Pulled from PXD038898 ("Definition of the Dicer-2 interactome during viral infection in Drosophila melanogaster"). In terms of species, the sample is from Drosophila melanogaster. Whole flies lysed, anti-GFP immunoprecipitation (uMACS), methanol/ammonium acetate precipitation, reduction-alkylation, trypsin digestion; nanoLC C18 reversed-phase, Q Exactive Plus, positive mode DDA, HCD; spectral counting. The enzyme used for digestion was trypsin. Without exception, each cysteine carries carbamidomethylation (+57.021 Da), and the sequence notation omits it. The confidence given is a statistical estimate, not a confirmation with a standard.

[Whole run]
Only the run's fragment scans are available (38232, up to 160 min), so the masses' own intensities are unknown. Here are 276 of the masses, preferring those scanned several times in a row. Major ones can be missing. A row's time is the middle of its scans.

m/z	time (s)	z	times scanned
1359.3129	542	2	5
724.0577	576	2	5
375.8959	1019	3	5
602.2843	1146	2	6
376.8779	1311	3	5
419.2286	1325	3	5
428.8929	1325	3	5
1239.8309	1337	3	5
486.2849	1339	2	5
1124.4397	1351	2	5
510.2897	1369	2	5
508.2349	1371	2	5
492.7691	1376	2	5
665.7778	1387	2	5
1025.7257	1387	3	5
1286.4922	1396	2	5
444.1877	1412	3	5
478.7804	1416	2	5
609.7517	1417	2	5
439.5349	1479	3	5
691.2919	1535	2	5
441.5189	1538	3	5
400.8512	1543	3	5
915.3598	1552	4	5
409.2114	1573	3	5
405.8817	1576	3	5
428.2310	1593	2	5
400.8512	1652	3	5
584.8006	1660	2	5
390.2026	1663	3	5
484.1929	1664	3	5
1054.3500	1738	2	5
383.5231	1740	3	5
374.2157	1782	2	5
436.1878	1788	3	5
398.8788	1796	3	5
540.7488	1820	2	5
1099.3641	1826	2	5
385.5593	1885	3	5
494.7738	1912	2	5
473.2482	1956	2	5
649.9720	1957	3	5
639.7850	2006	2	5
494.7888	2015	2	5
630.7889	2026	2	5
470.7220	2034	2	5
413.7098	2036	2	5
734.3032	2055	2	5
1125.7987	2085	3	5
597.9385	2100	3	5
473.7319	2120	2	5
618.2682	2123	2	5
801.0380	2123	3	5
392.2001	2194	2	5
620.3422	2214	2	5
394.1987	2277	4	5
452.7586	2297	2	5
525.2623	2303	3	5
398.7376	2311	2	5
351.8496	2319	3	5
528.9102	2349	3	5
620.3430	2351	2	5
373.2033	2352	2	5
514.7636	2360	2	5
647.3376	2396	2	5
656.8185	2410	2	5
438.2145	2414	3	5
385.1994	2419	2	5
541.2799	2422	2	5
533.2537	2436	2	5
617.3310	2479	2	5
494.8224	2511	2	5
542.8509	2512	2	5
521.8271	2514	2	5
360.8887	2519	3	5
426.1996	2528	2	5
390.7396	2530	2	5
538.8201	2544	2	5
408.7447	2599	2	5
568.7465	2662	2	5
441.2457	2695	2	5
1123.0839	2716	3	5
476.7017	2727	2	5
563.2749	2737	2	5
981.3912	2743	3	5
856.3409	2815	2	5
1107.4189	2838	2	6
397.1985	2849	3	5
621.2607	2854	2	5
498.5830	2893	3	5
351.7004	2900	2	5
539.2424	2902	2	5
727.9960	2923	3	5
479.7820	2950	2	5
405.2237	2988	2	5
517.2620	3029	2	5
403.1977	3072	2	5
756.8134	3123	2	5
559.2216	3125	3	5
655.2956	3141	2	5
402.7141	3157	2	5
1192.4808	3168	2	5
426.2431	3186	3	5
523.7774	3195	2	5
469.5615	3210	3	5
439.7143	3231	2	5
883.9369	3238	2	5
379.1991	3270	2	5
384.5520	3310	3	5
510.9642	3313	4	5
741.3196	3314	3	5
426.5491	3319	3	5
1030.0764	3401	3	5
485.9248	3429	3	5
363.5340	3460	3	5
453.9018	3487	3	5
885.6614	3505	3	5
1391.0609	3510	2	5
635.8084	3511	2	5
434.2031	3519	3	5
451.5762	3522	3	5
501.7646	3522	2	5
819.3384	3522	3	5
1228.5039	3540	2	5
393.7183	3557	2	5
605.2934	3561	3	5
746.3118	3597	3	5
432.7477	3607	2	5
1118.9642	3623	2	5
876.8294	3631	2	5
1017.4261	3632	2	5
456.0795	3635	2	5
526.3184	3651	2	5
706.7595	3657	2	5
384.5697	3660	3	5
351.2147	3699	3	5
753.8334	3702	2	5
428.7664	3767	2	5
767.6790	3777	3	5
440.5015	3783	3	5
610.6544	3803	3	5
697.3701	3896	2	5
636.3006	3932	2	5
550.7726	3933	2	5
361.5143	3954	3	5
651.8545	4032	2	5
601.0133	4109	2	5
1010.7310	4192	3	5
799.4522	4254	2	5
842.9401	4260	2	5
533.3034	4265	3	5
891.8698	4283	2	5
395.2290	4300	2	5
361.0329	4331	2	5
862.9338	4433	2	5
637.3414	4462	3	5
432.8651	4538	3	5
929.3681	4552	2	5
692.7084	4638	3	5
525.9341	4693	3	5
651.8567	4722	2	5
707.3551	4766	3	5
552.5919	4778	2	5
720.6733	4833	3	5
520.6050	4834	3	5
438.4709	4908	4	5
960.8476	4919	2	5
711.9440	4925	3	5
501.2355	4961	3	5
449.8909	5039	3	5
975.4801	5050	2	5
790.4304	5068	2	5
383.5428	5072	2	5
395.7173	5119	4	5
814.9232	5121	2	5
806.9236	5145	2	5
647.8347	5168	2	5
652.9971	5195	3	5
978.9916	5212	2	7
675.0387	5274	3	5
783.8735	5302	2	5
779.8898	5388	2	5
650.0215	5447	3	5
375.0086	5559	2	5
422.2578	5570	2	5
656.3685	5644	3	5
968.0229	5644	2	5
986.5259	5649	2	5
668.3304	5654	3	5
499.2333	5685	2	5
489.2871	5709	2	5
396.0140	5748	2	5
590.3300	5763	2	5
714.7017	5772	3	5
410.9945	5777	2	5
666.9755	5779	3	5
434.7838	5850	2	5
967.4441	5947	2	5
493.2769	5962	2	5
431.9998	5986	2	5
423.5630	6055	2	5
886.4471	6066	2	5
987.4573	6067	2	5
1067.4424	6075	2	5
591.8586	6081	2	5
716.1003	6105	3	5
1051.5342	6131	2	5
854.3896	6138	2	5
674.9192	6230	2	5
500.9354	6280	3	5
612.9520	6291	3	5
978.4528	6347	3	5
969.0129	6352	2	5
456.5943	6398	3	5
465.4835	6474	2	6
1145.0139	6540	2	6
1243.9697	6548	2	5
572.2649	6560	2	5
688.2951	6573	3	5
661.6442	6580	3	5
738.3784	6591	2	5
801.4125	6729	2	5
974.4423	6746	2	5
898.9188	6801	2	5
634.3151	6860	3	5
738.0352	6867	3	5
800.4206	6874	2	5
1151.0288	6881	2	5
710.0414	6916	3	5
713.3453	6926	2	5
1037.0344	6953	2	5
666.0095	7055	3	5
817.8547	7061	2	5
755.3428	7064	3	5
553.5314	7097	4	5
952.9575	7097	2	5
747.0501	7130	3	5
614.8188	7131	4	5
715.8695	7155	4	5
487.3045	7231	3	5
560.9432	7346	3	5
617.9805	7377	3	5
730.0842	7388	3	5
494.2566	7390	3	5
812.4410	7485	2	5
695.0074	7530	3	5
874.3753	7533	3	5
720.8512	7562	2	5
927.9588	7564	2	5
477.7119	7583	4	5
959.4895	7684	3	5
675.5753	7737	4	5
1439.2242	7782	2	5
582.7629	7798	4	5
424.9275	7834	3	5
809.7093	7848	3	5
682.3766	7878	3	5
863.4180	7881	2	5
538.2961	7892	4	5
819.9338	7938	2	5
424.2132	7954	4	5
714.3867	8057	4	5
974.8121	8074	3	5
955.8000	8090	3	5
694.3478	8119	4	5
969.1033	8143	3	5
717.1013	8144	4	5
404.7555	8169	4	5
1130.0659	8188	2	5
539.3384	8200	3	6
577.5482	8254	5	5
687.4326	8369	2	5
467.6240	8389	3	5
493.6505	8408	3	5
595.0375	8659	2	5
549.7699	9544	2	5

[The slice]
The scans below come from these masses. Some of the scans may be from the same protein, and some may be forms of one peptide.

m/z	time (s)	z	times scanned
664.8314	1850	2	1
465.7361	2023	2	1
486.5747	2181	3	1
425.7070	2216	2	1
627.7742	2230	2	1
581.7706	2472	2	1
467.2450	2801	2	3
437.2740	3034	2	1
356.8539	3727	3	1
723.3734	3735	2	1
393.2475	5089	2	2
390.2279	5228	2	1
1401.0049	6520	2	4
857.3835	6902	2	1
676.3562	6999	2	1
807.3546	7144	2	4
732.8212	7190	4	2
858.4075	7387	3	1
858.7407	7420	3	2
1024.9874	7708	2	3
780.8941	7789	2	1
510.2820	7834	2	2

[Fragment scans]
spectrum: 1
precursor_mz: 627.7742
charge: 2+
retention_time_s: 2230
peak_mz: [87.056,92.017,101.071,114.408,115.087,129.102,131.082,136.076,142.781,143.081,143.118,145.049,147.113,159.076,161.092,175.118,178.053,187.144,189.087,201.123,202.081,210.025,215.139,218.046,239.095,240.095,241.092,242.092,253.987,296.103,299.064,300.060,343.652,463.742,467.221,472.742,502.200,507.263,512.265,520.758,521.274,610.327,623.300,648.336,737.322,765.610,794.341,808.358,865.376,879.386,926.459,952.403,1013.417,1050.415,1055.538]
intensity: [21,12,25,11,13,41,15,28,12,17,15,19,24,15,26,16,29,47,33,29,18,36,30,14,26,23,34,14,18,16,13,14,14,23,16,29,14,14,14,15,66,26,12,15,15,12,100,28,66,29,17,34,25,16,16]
Assigned peaks: 794.341: y7, 865.376: y8, 952.403: y9, 189.087: b2, 161.092: a2, 87.056: immonium N, 175.118: y1, 737.322: y6, 507.263: y4
Candidates, best first: {"STNSAGDDFNAR": "probable, 90%"}

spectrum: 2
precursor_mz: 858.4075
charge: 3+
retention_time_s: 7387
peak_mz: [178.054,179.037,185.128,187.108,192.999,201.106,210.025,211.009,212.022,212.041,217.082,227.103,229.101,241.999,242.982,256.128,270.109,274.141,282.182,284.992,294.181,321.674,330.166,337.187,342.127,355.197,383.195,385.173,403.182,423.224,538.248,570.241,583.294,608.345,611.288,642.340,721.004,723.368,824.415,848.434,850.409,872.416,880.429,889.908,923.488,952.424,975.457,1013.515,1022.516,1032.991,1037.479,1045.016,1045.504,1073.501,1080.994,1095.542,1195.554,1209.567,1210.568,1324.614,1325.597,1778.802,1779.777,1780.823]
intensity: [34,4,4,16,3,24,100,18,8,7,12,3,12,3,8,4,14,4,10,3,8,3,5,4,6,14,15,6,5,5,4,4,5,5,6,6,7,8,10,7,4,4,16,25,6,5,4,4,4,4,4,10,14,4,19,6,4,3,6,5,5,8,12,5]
Assigned peaks: 889.908: y16++, 1080.994: y20++, 282.182: b3, 824.415: y7, 1778.802: y16, 294.181: y2, 1095.542: y10, 923.488: y8, 1324.614: y12, 423.224: y3, 538.248: y4, 185.128: b2, 1209.567: y11
Candidates, best first: {"ALPMPDGLPEDIDNGDVSAKDEFK": "confident, 99%"}

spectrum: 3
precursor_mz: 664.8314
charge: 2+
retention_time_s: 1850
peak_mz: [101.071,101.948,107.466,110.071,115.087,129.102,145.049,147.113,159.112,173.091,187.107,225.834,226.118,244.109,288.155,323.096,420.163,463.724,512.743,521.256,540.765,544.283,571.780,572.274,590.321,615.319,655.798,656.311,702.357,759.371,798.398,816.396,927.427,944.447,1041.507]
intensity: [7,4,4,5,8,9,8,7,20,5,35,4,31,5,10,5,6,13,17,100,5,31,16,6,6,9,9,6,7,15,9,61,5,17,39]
Assigned peaks: 521.256: y11++, 816.396: y9, 1041.507: y11, 187.107: b2, 544.283: y5, 226.118: int(PQ), 159.112: a2, 944.447: y10, 512.743: y11-NH3++, 571.780: y12++, 759.371: y8, 463.724: y10-H2O++, 288.155: b3, 615.319: y6, 101.071: immonium Q, 702.357: y7, 656.311: prec-NH3++, 927.427: y10-NH3
Candidates, best first: {"SVTPQGGSAPGSQR": "confident, 99%"}

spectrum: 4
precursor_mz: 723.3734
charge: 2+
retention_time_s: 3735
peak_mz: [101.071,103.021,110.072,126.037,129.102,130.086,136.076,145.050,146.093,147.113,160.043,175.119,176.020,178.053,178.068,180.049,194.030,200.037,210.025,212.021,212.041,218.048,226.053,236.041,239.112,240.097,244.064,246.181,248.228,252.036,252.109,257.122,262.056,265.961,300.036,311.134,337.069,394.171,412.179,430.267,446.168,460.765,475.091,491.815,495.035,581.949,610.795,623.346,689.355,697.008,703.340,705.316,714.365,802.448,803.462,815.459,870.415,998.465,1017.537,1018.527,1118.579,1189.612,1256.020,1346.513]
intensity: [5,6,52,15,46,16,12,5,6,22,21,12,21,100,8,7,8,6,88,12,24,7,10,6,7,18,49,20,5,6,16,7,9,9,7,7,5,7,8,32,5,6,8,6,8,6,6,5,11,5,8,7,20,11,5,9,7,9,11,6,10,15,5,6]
Assigned peaks: 129.102: y1-H2O, 430.267: y4, 147.113: y1, 246.181: y2, 714.365: prec-H2O++, 240.097: b2-NH3, 130.086: y1-NH3, 1189.612: y11, 802.448: y7, 689.355: y6, 1017.537: y9, 1118.579: y10, 998.465: b9-H2O, 412.179: b4-NH3, 257.122: b2, 239.112: b2-H2O, 870.415: b8-H2O, 311.134: b3-NH3, 101.071: a1
Candidates, best first: {"QQATSQLMQPSVK": "confident, 99%"}

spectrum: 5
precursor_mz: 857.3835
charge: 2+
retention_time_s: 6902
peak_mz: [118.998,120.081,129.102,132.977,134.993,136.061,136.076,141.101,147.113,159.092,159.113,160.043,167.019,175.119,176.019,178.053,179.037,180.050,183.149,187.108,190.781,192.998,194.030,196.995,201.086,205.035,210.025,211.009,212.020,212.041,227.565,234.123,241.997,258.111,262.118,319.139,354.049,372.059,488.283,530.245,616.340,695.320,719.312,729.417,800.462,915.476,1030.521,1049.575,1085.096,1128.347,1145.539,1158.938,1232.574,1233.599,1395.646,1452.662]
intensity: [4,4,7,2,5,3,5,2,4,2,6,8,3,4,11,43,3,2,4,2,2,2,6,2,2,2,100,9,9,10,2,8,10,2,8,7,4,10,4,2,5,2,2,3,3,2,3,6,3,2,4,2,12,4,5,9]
Assigned peaks: 1232.574: y11, 1452.662: y13, 234.123: a2, 262.118: b2, 319.139: b3, 616.340: y5, 136.076: immonium Y, 1395.646: y12, 175.119: y1, 120.081: immonium F, 488.283: y4, 1145.539: y10, 800.462: y7, 729.417: y6, 1030.521: y9, 915.476: y8
Candidates, best first: {"NFGYSDDDAIQALER": "probable, 90%"}

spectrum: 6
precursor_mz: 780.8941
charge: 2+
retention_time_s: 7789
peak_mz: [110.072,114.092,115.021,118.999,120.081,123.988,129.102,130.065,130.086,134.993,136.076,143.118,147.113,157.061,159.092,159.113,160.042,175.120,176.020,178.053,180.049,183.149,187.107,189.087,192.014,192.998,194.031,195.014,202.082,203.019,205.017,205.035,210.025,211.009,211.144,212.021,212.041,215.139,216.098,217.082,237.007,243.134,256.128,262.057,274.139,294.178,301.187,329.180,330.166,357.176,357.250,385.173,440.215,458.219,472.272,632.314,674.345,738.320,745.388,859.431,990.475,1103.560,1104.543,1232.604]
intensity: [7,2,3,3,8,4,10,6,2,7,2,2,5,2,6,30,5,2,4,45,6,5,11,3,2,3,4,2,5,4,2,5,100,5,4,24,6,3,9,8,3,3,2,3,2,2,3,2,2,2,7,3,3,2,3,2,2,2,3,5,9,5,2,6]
Assigned peaks: 129.102: y1-H2O, 216.098: b3, 990.475: y8, 357.250: y3, 1232.604: y10, 859.431: y7, 1103.560: y9, 147.113: y1, 301.187: a4, 440.215: b5-H2O, 745.388: y6, 472.272: y4, 458.219: b5, 130.086: y1-NH3, 329.180: b4, 632.314: y5
Candidates, best first: {"TGGLELMNLCDPLK": "probable, 90%"}

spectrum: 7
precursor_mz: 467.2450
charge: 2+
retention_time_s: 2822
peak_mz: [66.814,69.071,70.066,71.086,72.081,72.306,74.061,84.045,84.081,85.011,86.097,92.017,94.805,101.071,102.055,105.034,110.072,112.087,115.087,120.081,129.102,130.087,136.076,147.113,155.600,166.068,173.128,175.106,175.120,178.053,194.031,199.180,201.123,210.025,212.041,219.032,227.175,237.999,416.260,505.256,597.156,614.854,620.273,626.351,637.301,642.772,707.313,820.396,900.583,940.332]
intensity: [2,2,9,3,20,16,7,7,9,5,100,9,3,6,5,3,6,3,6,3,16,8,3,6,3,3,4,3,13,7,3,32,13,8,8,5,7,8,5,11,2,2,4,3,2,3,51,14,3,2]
Assigned peaks: 86.097: immonium L/I, 707.313: y6, 199.180: a2, 72.081: immonium V, 820.396: y7, 201.123: int(LS), 175.120: y1, 505.256: y4, 227.175: b2, 173.128: int(LS-CO), 620.273: y5, 112.087: immonium R-NH3
Candidates, best first: {"ILSDCAVR": "confident, 98%"}

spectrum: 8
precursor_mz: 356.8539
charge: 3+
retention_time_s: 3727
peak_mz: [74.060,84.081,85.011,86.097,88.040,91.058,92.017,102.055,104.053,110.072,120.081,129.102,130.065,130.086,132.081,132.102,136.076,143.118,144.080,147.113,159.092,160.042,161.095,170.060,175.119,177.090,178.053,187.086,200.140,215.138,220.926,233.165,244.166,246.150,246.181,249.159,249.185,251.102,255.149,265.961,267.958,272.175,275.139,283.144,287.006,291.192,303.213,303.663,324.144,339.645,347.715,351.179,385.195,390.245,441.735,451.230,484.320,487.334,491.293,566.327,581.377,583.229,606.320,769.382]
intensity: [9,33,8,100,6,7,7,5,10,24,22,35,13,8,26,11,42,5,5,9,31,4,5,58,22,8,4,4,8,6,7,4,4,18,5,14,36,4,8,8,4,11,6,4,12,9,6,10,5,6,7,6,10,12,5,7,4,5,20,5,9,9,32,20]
Assigned peaks: -
Candidates, best first: unidentified

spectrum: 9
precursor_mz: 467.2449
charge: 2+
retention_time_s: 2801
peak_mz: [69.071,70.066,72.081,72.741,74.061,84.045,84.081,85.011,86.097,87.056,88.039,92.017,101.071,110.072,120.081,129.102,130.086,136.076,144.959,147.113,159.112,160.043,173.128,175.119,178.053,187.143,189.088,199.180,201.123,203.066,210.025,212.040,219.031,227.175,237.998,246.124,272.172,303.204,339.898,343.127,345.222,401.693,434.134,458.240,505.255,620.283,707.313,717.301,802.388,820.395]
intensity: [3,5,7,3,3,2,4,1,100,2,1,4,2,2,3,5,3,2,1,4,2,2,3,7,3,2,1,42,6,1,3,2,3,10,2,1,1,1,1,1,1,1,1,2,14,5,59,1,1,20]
Same precursor as scan 7 and at about the same time. The peaks in common include that scan's b2, y1, y4, y5, y6 and y7.
Assigned peaks: 86.097: immonium L/I, 707.313: y6, 199.180: a2, 820.395: y7, 505.255: y4, 227.175: b2, 72.081: immonium V, 175.119: y1, 201.123: int(LS), 620.283: y5, 173.128: int(LS-CO), 458.240: prec-H2O++, 802.388: y7-H2O, 345.222: y3, 401.693: y7-H2O++, 203.066: int(SD), 434.134: int(SDCA), 88.039: immonium D
Candidates, best first: {"ILSDCAVR": "confident, 99%"}

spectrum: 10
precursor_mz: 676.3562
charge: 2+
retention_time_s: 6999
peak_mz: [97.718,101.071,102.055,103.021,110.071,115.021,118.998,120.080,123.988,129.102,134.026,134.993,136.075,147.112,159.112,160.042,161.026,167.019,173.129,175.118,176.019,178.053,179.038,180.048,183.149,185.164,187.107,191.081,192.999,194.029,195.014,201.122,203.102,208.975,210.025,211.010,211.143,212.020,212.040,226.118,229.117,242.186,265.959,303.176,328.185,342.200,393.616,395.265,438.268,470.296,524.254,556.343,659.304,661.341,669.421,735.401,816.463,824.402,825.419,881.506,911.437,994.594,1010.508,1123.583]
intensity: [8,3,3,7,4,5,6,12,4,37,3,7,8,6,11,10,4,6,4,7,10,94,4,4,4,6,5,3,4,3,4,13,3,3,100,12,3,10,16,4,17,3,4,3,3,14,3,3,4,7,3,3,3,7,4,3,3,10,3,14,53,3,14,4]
Assigned peaks: 911.437: y7, 229.117: b2, 1010.508: y8, 342.200: b3, 201.122: a2, 824.402: y6, 136.075: immonium Y, 661.341: y5, 175.118: y1, 1123.583: y9, 101.071: immonium Q, 303.176: y2, 328.185: int(DLV)
Candidates, best first: {"LDLVSYNMLQR": "confident, 99%"}

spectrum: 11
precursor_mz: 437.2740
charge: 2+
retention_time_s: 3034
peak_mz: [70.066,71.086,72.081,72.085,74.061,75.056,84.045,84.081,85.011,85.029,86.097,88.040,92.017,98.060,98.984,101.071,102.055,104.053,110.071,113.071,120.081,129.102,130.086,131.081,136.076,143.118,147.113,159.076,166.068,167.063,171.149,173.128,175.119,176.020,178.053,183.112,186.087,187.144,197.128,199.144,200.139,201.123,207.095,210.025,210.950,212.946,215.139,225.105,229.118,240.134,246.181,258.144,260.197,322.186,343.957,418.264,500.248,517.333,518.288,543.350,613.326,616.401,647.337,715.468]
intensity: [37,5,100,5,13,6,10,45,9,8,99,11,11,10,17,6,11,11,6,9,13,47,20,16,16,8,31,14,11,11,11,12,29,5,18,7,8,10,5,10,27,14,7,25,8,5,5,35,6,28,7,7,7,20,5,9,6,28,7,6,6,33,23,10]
Assigned peaks: 72.081: immonium V, 86.097: immonium L/I, 129.102: y1-H2O, 84.081: immonium K-NH3, 616.401: y6, 147.113: y1, 240.134: b3-H2O, 517.333: y5, 130.086: y1-NH3, 131.081: a2, 201.123: y4-NH3++, 159.076: b2, 74.061: immonium T, 715.468: y7, 418.264: y4, 258.144: b3, 260.197: y2
Candidates, best first: {"GTVVVGTIK": "confident, 99%"}

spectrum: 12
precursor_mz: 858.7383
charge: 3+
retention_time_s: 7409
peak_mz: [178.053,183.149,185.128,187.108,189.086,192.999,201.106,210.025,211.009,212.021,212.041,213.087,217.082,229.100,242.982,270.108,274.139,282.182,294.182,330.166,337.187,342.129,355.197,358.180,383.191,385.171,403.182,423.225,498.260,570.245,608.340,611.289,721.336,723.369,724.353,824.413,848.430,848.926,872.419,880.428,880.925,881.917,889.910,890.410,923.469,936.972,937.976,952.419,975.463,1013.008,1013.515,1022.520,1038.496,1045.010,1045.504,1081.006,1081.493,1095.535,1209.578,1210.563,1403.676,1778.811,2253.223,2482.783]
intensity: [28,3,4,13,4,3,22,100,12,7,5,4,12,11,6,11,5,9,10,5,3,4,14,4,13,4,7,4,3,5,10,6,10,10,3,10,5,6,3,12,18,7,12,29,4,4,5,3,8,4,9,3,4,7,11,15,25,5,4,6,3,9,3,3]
Assigned peaks: 890.410: y16++, 1081.493: y20++, 824.413: y7, 294.182: y2, 282.182: b3, 975.463: y18++, 1210.563: y11, 1095.535: y10, 185.128: b2, 423.225: y3
Candidates, best first: {"ALPMPDGLPEDIDN[Deamidated]GDVSAKDEFK": "unlikely, 35%", "ALPMPDGLPEDIDNGDVSAKDEFK via the M+1 peak": "unlikely, 20%", "other": "possible, 45%"}

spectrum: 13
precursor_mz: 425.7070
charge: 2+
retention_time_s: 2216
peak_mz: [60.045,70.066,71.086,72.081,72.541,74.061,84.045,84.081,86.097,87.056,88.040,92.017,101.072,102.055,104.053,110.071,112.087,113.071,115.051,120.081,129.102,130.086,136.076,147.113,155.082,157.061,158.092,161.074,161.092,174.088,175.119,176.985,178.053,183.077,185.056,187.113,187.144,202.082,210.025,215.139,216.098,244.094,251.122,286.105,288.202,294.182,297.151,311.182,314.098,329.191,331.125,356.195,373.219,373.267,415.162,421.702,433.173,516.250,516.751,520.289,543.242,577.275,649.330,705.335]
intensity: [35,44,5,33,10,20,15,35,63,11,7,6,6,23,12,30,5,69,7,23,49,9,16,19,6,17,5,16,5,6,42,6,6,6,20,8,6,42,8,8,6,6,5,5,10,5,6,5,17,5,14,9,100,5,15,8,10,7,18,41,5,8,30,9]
Assigned peaks: 373.219: y3, 70.066: immonium P, 175.119: y1, 202.082: b2, 520.289: y4, 60.045: a1, 649.330: y5, 102.055: immonium E, 120.081: immonium F, 185.056: b2-NH3, 74.061: immonium T, 314.098: b3-NH3, 84.045: immonium E-H2O, 331.125: b3, 87.056: immonium N, 356.195: y3-NH3, 174.088: a2, 158.092: y1-NH3, 112.087: immonium R-NH3
Candidates, best first: {"SNEFPTR": "confident, 98%"}

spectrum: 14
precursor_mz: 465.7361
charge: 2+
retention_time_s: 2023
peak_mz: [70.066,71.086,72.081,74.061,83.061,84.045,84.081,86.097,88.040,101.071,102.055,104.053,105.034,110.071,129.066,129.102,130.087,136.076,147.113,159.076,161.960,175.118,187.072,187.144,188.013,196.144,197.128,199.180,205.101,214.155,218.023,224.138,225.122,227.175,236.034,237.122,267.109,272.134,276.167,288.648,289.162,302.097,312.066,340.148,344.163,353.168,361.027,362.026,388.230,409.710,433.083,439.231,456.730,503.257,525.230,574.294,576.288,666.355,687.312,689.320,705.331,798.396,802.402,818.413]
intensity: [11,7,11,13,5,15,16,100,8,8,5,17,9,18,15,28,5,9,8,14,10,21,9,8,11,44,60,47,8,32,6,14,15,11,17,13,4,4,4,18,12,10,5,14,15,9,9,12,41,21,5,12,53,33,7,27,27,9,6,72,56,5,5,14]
Assigned peaks: 86.097: immonium L/I, 689.320: y6, 456.730: prec-H2O++, 388.230: y3, 503.257: y4, 214.155: a2, 574.294: y5, 175.118: y1, 84.045: immonium Q-NH3, 225.122: b2-NH3, 159.076: int(DA-CO), 224.138: b2-H2O, 340.148: b3-NH3, 289.162: y2, 72.081: immonium V, 302.097: int(DAD), 187.072: int(DA), 101.071: a1, 88.040: immonium D, 525.230: b5-H2O, 802.402: y7, 272.134: y2-NH3
Candidates, best first: {"QIDADVNR": "confident, 99%"}

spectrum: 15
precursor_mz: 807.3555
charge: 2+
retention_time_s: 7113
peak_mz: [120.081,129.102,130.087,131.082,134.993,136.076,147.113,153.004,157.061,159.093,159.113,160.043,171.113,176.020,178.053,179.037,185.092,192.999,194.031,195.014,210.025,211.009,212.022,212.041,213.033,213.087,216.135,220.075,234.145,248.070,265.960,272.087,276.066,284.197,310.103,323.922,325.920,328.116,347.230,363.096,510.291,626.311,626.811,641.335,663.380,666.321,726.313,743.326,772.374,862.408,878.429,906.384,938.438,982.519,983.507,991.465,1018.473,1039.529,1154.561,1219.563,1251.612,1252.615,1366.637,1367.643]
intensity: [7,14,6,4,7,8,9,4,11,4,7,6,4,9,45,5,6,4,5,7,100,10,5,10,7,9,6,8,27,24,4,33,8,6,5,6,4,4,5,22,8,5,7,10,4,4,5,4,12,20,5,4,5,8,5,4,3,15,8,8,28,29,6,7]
Assigned peaks: 1252.615: y11 isotope, 1251.612: y11, 234.145: y2, 248.070: b2, 363.096: b3, 1039.529: y9, 129.102: y1-H2O, 772.374: y6, 641.335: y5, 147.113: y1, 136.076: immonium Y, 982.519: y8, 220.075: a2, 510.291: y4, 1154.561: y10, 626.811: y11++ isotope, 1367.643: y12 isotope, 1366.637: y12, 130.087: y1-NH3, 216.135: y2-H2O, 347.230: y3, 626.311: y11++, 328.116: int(DPD)
Candidates, best first: {"SCDPDGPLMMYISK": "confident, 99%"}

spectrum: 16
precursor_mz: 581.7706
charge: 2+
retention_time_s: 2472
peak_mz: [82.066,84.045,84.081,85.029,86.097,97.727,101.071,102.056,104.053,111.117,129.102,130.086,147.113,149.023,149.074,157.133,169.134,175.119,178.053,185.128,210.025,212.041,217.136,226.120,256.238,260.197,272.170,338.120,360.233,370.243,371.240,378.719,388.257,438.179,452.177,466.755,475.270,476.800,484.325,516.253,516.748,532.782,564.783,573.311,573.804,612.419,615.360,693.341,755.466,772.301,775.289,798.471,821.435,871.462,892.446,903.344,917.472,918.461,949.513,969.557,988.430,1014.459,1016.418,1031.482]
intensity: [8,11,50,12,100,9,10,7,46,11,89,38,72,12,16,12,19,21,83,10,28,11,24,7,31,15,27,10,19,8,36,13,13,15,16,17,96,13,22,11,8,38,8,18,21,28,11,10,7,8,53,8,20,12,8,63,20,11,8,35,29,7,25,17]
Assigned peaks: 86.097: immonium L/I, 129.102: y1-H2O, 147.113: y1, 903.344: b7, 775.289: b6, 84.081: immonium K-NH3, 104.053: immonium M, 130.086: y1-NH3, 988.430: a8, 1016.418: b8, 1031.482: y8, 452.177: b7++, 260.197: y2, 388.257: y3, 378.719: y6++, 871.462: y7, 516.253: y8++, 84.045: immonium Q-NH3, 101.071: immonium Q, 370.243: y3-H2O, 1014.459: y8-NH3
Candidates, best first: {"MCDRPDQLK": "confident, 99%"}

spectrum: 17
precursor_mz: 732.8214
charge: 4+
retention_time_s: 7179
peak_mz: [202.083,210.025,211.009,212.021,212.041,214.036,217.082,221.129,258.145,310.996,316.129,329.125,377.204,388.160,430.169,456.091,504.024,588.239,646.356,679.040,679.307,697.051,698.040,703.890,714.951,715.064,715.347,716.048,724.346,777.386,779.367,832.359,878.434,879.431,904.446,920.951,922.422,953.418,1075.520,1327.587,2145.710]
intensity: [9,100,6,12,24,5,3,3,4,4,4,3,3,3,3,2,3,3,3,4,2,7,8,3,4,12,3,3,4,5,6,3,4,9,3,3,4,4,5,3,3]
Assigned peaks: -
Candidates, best first: unassigned

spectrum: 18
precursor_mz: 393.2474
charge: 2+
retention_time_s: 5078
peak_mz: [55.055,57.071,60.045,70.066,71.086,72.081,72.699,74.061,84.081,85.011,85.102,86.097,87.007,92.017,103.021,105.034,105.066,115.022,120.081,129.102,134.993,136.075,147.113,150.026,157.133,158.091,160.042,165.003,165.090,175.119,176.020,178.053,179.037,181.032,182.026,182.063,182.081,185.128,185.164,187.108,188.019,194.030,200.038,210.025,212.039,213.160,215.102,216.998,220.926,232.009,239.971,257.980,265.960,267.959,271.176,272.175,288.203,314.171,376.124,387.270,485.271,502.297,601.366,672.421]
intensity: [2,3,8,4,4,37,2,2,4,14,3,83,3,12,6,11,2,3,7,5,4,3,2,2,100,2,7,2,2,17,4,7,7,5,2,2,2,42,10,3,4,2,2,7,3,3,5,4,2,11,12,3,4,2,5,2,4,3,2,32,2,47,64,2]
Assigned peaks: 157.133: a2, 86.097: immonium L/I, 601.366: y5, 502.297: y4, 185.128: b2, 72.081: immonium V, 387.270: y3, 175.119: y1, 185.164: int(LV-CO), 271.176: y2-NH3, 215.102: int(VD), 288.203: y2, 314.171: int(VDV), 213.160: int(LV), 187.108: int(VD-CO), 485.271: y4-NH3, 158.091: y1-NH3
Candidates, best first: {"ALVDVLR": "confident, 99%"}

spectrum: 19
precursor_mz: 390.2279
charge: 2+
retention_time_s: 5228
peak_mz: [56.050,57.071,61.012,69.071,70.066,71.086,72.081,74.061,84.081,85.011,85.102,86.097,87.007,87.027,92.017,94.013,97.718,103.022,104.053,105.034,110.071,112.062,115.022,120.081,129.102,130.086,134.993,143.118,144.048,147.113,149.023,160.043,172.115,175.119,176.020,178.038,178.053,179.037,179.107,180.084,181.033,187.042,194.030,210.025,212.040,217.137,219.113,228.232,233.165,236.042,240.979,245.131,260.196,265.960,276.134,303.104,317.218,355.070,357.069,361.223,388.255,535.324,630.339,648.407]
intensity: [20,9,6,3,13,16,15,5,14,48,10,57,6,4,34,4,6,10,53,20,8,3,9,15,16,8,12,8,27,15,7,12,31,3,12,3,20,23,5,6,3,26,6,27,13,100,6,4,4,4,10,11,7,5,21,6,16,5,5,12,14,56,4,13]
Assigned peaks: 217.137: a2, 86.097: immonium L/I, 535.324: y5, 104.053: immonium M, 276.134: int(FAG), 317.218: y3, 129.102: y1-H2O, 147.113: y1, 120.081: immonium F, 388.255: y4, 84.081: immonium K-NH3, 648.407: y6, 245.131: b2, 130.086: y1-NH3, 260.196: y2
Candidates, best first: {"MIFAGLK": "probable, 95%", "MIFAGIK": "unlikely, 5%"}

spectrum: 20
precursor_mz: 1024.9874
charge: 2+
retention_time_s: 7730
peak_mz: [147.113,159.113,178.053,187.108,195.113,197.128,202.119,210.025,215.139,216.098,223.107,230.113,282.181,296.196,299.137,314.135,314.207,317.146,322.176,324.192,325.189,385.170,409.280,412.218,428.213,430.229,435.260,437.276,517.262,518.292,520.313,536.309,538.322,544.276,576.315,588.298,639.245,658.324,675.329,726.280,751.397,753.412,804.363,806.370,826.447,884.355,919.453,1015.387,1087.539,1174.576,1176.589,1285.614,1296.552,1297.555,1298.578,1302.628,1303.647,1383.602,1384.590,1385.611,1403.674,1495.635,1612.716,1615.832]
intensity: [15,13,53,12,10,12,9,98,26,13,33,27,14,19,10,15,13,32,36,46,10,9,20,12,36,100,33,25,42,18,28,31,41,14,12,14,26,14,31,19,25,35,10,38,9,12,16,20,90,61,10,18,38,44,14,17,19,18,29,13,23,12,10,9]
Assigned peaks: -
Candidates, best first: no confident match

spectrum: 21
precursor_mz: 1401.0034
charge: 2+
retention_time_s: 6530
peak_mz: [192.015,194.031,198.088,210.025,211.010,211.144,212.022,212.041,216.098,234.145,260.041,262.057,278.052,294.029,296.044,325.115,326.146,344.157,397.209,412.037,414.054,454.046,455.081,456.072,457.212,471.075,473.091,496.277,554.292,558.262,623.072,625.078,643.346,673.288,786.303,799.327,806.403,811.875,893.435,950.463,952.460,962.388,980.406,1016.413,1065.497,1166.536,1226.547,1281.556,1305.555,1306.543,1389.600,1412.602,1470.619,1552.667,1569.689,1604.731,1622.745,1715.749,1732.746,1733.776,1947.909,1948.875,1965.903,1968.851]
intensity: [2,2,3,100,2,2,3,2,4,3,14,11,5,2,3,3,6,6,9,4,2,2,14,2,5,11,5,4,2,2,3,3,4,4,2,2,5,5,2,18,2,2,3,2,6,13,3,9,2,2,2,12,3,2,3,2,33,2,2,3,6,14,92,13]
Assigned peaks: -
Candidates, best first: no confident match

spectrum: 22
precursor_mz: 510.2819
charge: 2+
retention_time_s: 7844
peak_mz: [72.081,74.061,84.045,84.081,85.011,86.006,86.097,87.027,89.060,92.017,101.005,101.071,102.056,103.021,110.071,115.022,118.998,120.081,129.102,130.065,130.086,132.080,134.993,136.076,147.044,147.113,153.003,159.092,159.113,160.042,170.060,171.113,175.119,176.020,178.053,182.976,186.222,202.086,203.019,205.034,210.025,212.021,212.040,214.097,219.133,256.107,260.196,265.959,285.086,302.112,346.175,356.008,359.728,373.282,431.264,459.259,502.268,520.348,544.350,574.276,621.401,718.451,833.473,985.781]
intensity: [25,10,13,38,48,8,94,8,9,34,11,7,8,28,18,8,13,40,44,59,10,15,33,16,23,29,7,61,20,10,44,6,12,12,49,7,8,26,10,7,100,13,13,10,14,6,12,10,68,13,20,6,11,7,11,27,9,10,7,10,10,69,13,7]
Assigned peaks: 86.097: immonium L/I, 718.451: y6, 159.092: immonium W, 129.102: y1-H2O, 120.081: immonium F, 84.081: immonium K-NH3, 147.113: y1, 459.259: int(PTFL), 346.175: int(PTF), 833.473: y7, 302.112: b2, 260.196: y2, 359.728: y6++, 130.086: y1-NH3, 621.401: y5, 520.348: y4, 74.061: immonium T, 373.282: y3
Candidates, best first: {"WDPTFLLK": "confident, 99%"}

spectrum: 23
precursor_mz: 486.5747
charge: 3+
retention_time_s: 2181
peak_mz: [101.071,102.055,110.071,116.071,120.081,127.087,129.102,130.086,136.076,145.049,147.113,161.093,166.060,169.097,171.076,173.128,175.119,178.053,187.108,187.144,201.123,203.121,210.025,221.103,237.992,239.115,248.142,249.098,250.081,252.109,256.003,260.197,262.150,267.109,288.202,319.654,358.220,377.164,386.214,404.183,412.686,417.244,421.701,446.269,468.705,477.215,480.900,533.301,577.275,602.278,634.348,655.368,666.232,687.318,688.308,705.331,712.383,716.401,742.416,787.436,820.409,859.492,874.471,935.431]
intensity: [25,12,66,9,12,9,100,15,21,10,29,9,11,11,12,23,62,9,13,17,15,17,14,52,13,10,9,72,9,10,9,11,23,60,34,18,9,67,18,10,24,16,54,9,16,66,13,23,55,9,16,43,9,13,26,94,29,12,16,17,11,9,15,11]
Assigned peaks: 377.164: b7++, 110.071: immonium H, 175.119: y1, 412.686: b8++, 533.301: y5, 319.654: b6++, 386.214: b4, 634.348: y6, 480.900: prec-NH3+++, 820.409: y8, 935.431: y9, 446.269: y4, 358.220: a4
Candidates, best first: {"RGTAHDDATSAVTR": "confident, 99%"}

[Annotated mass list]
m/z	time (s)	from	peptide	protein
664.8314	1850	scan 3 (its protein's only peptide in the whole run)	SVTPQGGSAPGSQR	Atu (rests on one peptide)
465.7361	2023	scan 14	QIDADVNR	RN-tre
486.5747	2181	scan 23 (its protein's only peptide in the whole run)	RGTAHDDATSAVTR	alc (rests on one peptide)
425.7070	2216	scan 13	SNEFPTR	RN-tre
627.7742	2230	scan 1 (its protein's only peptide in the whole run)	STNSAGDDFNAR	Tdrd3 (rests on one peptide)
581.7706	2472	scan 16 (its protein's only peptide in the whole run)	MCDRPDQLK	Mlc1 (rests on one peptide)
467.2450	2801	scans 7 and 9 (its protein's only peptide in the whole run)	ILSDCAVR	Cbp80 (rests on one peptide)
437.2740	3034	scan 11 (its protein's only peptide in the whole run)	GTVVVGTIK	mEFTu2 (rests on one peptide)
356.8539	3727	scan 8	unassigned	-
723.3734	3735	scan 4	QQATSQLMQPSVK	GH15549p (Q9I7R7)
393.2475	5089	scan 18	ALVDVLR	Rm62
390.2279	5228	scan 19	MIFAGLK	Cyt-c-p
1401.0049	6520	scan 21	unassigned	-
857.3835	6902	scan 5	NFGYSDDDAIQALER	RN-tre
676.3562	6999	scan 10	LDLVSYNMLQR	CG15027
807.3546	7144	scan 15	SCDPDGPLMMYISK	eEF2
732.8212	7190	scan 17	unassigned	-
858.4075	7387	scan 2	ALPMPDGLPEDIDNGDVSAKDEFK	eEF2
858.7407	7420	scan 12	ALPMPDGLPEDIDN[Deamidated]GDVSAKDEFK (only a guess)	eEF2, if the peptide is right
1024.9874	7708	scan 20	unassigned	-
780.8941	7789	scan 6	TGGLELMNLCDPLK	CG15027
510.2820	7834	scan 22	WDPTFLLK	NADH dehydrogenase [ubiquinone] 1 alpha subcomplex subunit 9, mitochondrial (A0A024E3A5)

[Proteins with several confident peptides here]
- Scans 2 and 15: 2 peptides of Eukaryotic translation elongation factor 2 (eEF2, P13060). These scans cover residues 373-386 and 592-615 of its 844 residues. Scan 12 may belong here too.
- Scans 5, 13 and 14: 3 peptides of Related to the N terminus of tre oncogene, isoform A (RN-tre, A1Z9K4). These scans cover residues 146-153, 334-348 and 366-372 of its 571 residues.
- Scans 6 and 10: 2 peptides of Translation machinery-associated protein 16 homolog (CG15027, Q9VXY4). These scans cover residues 122-135 and 154-164 of its 180 residues.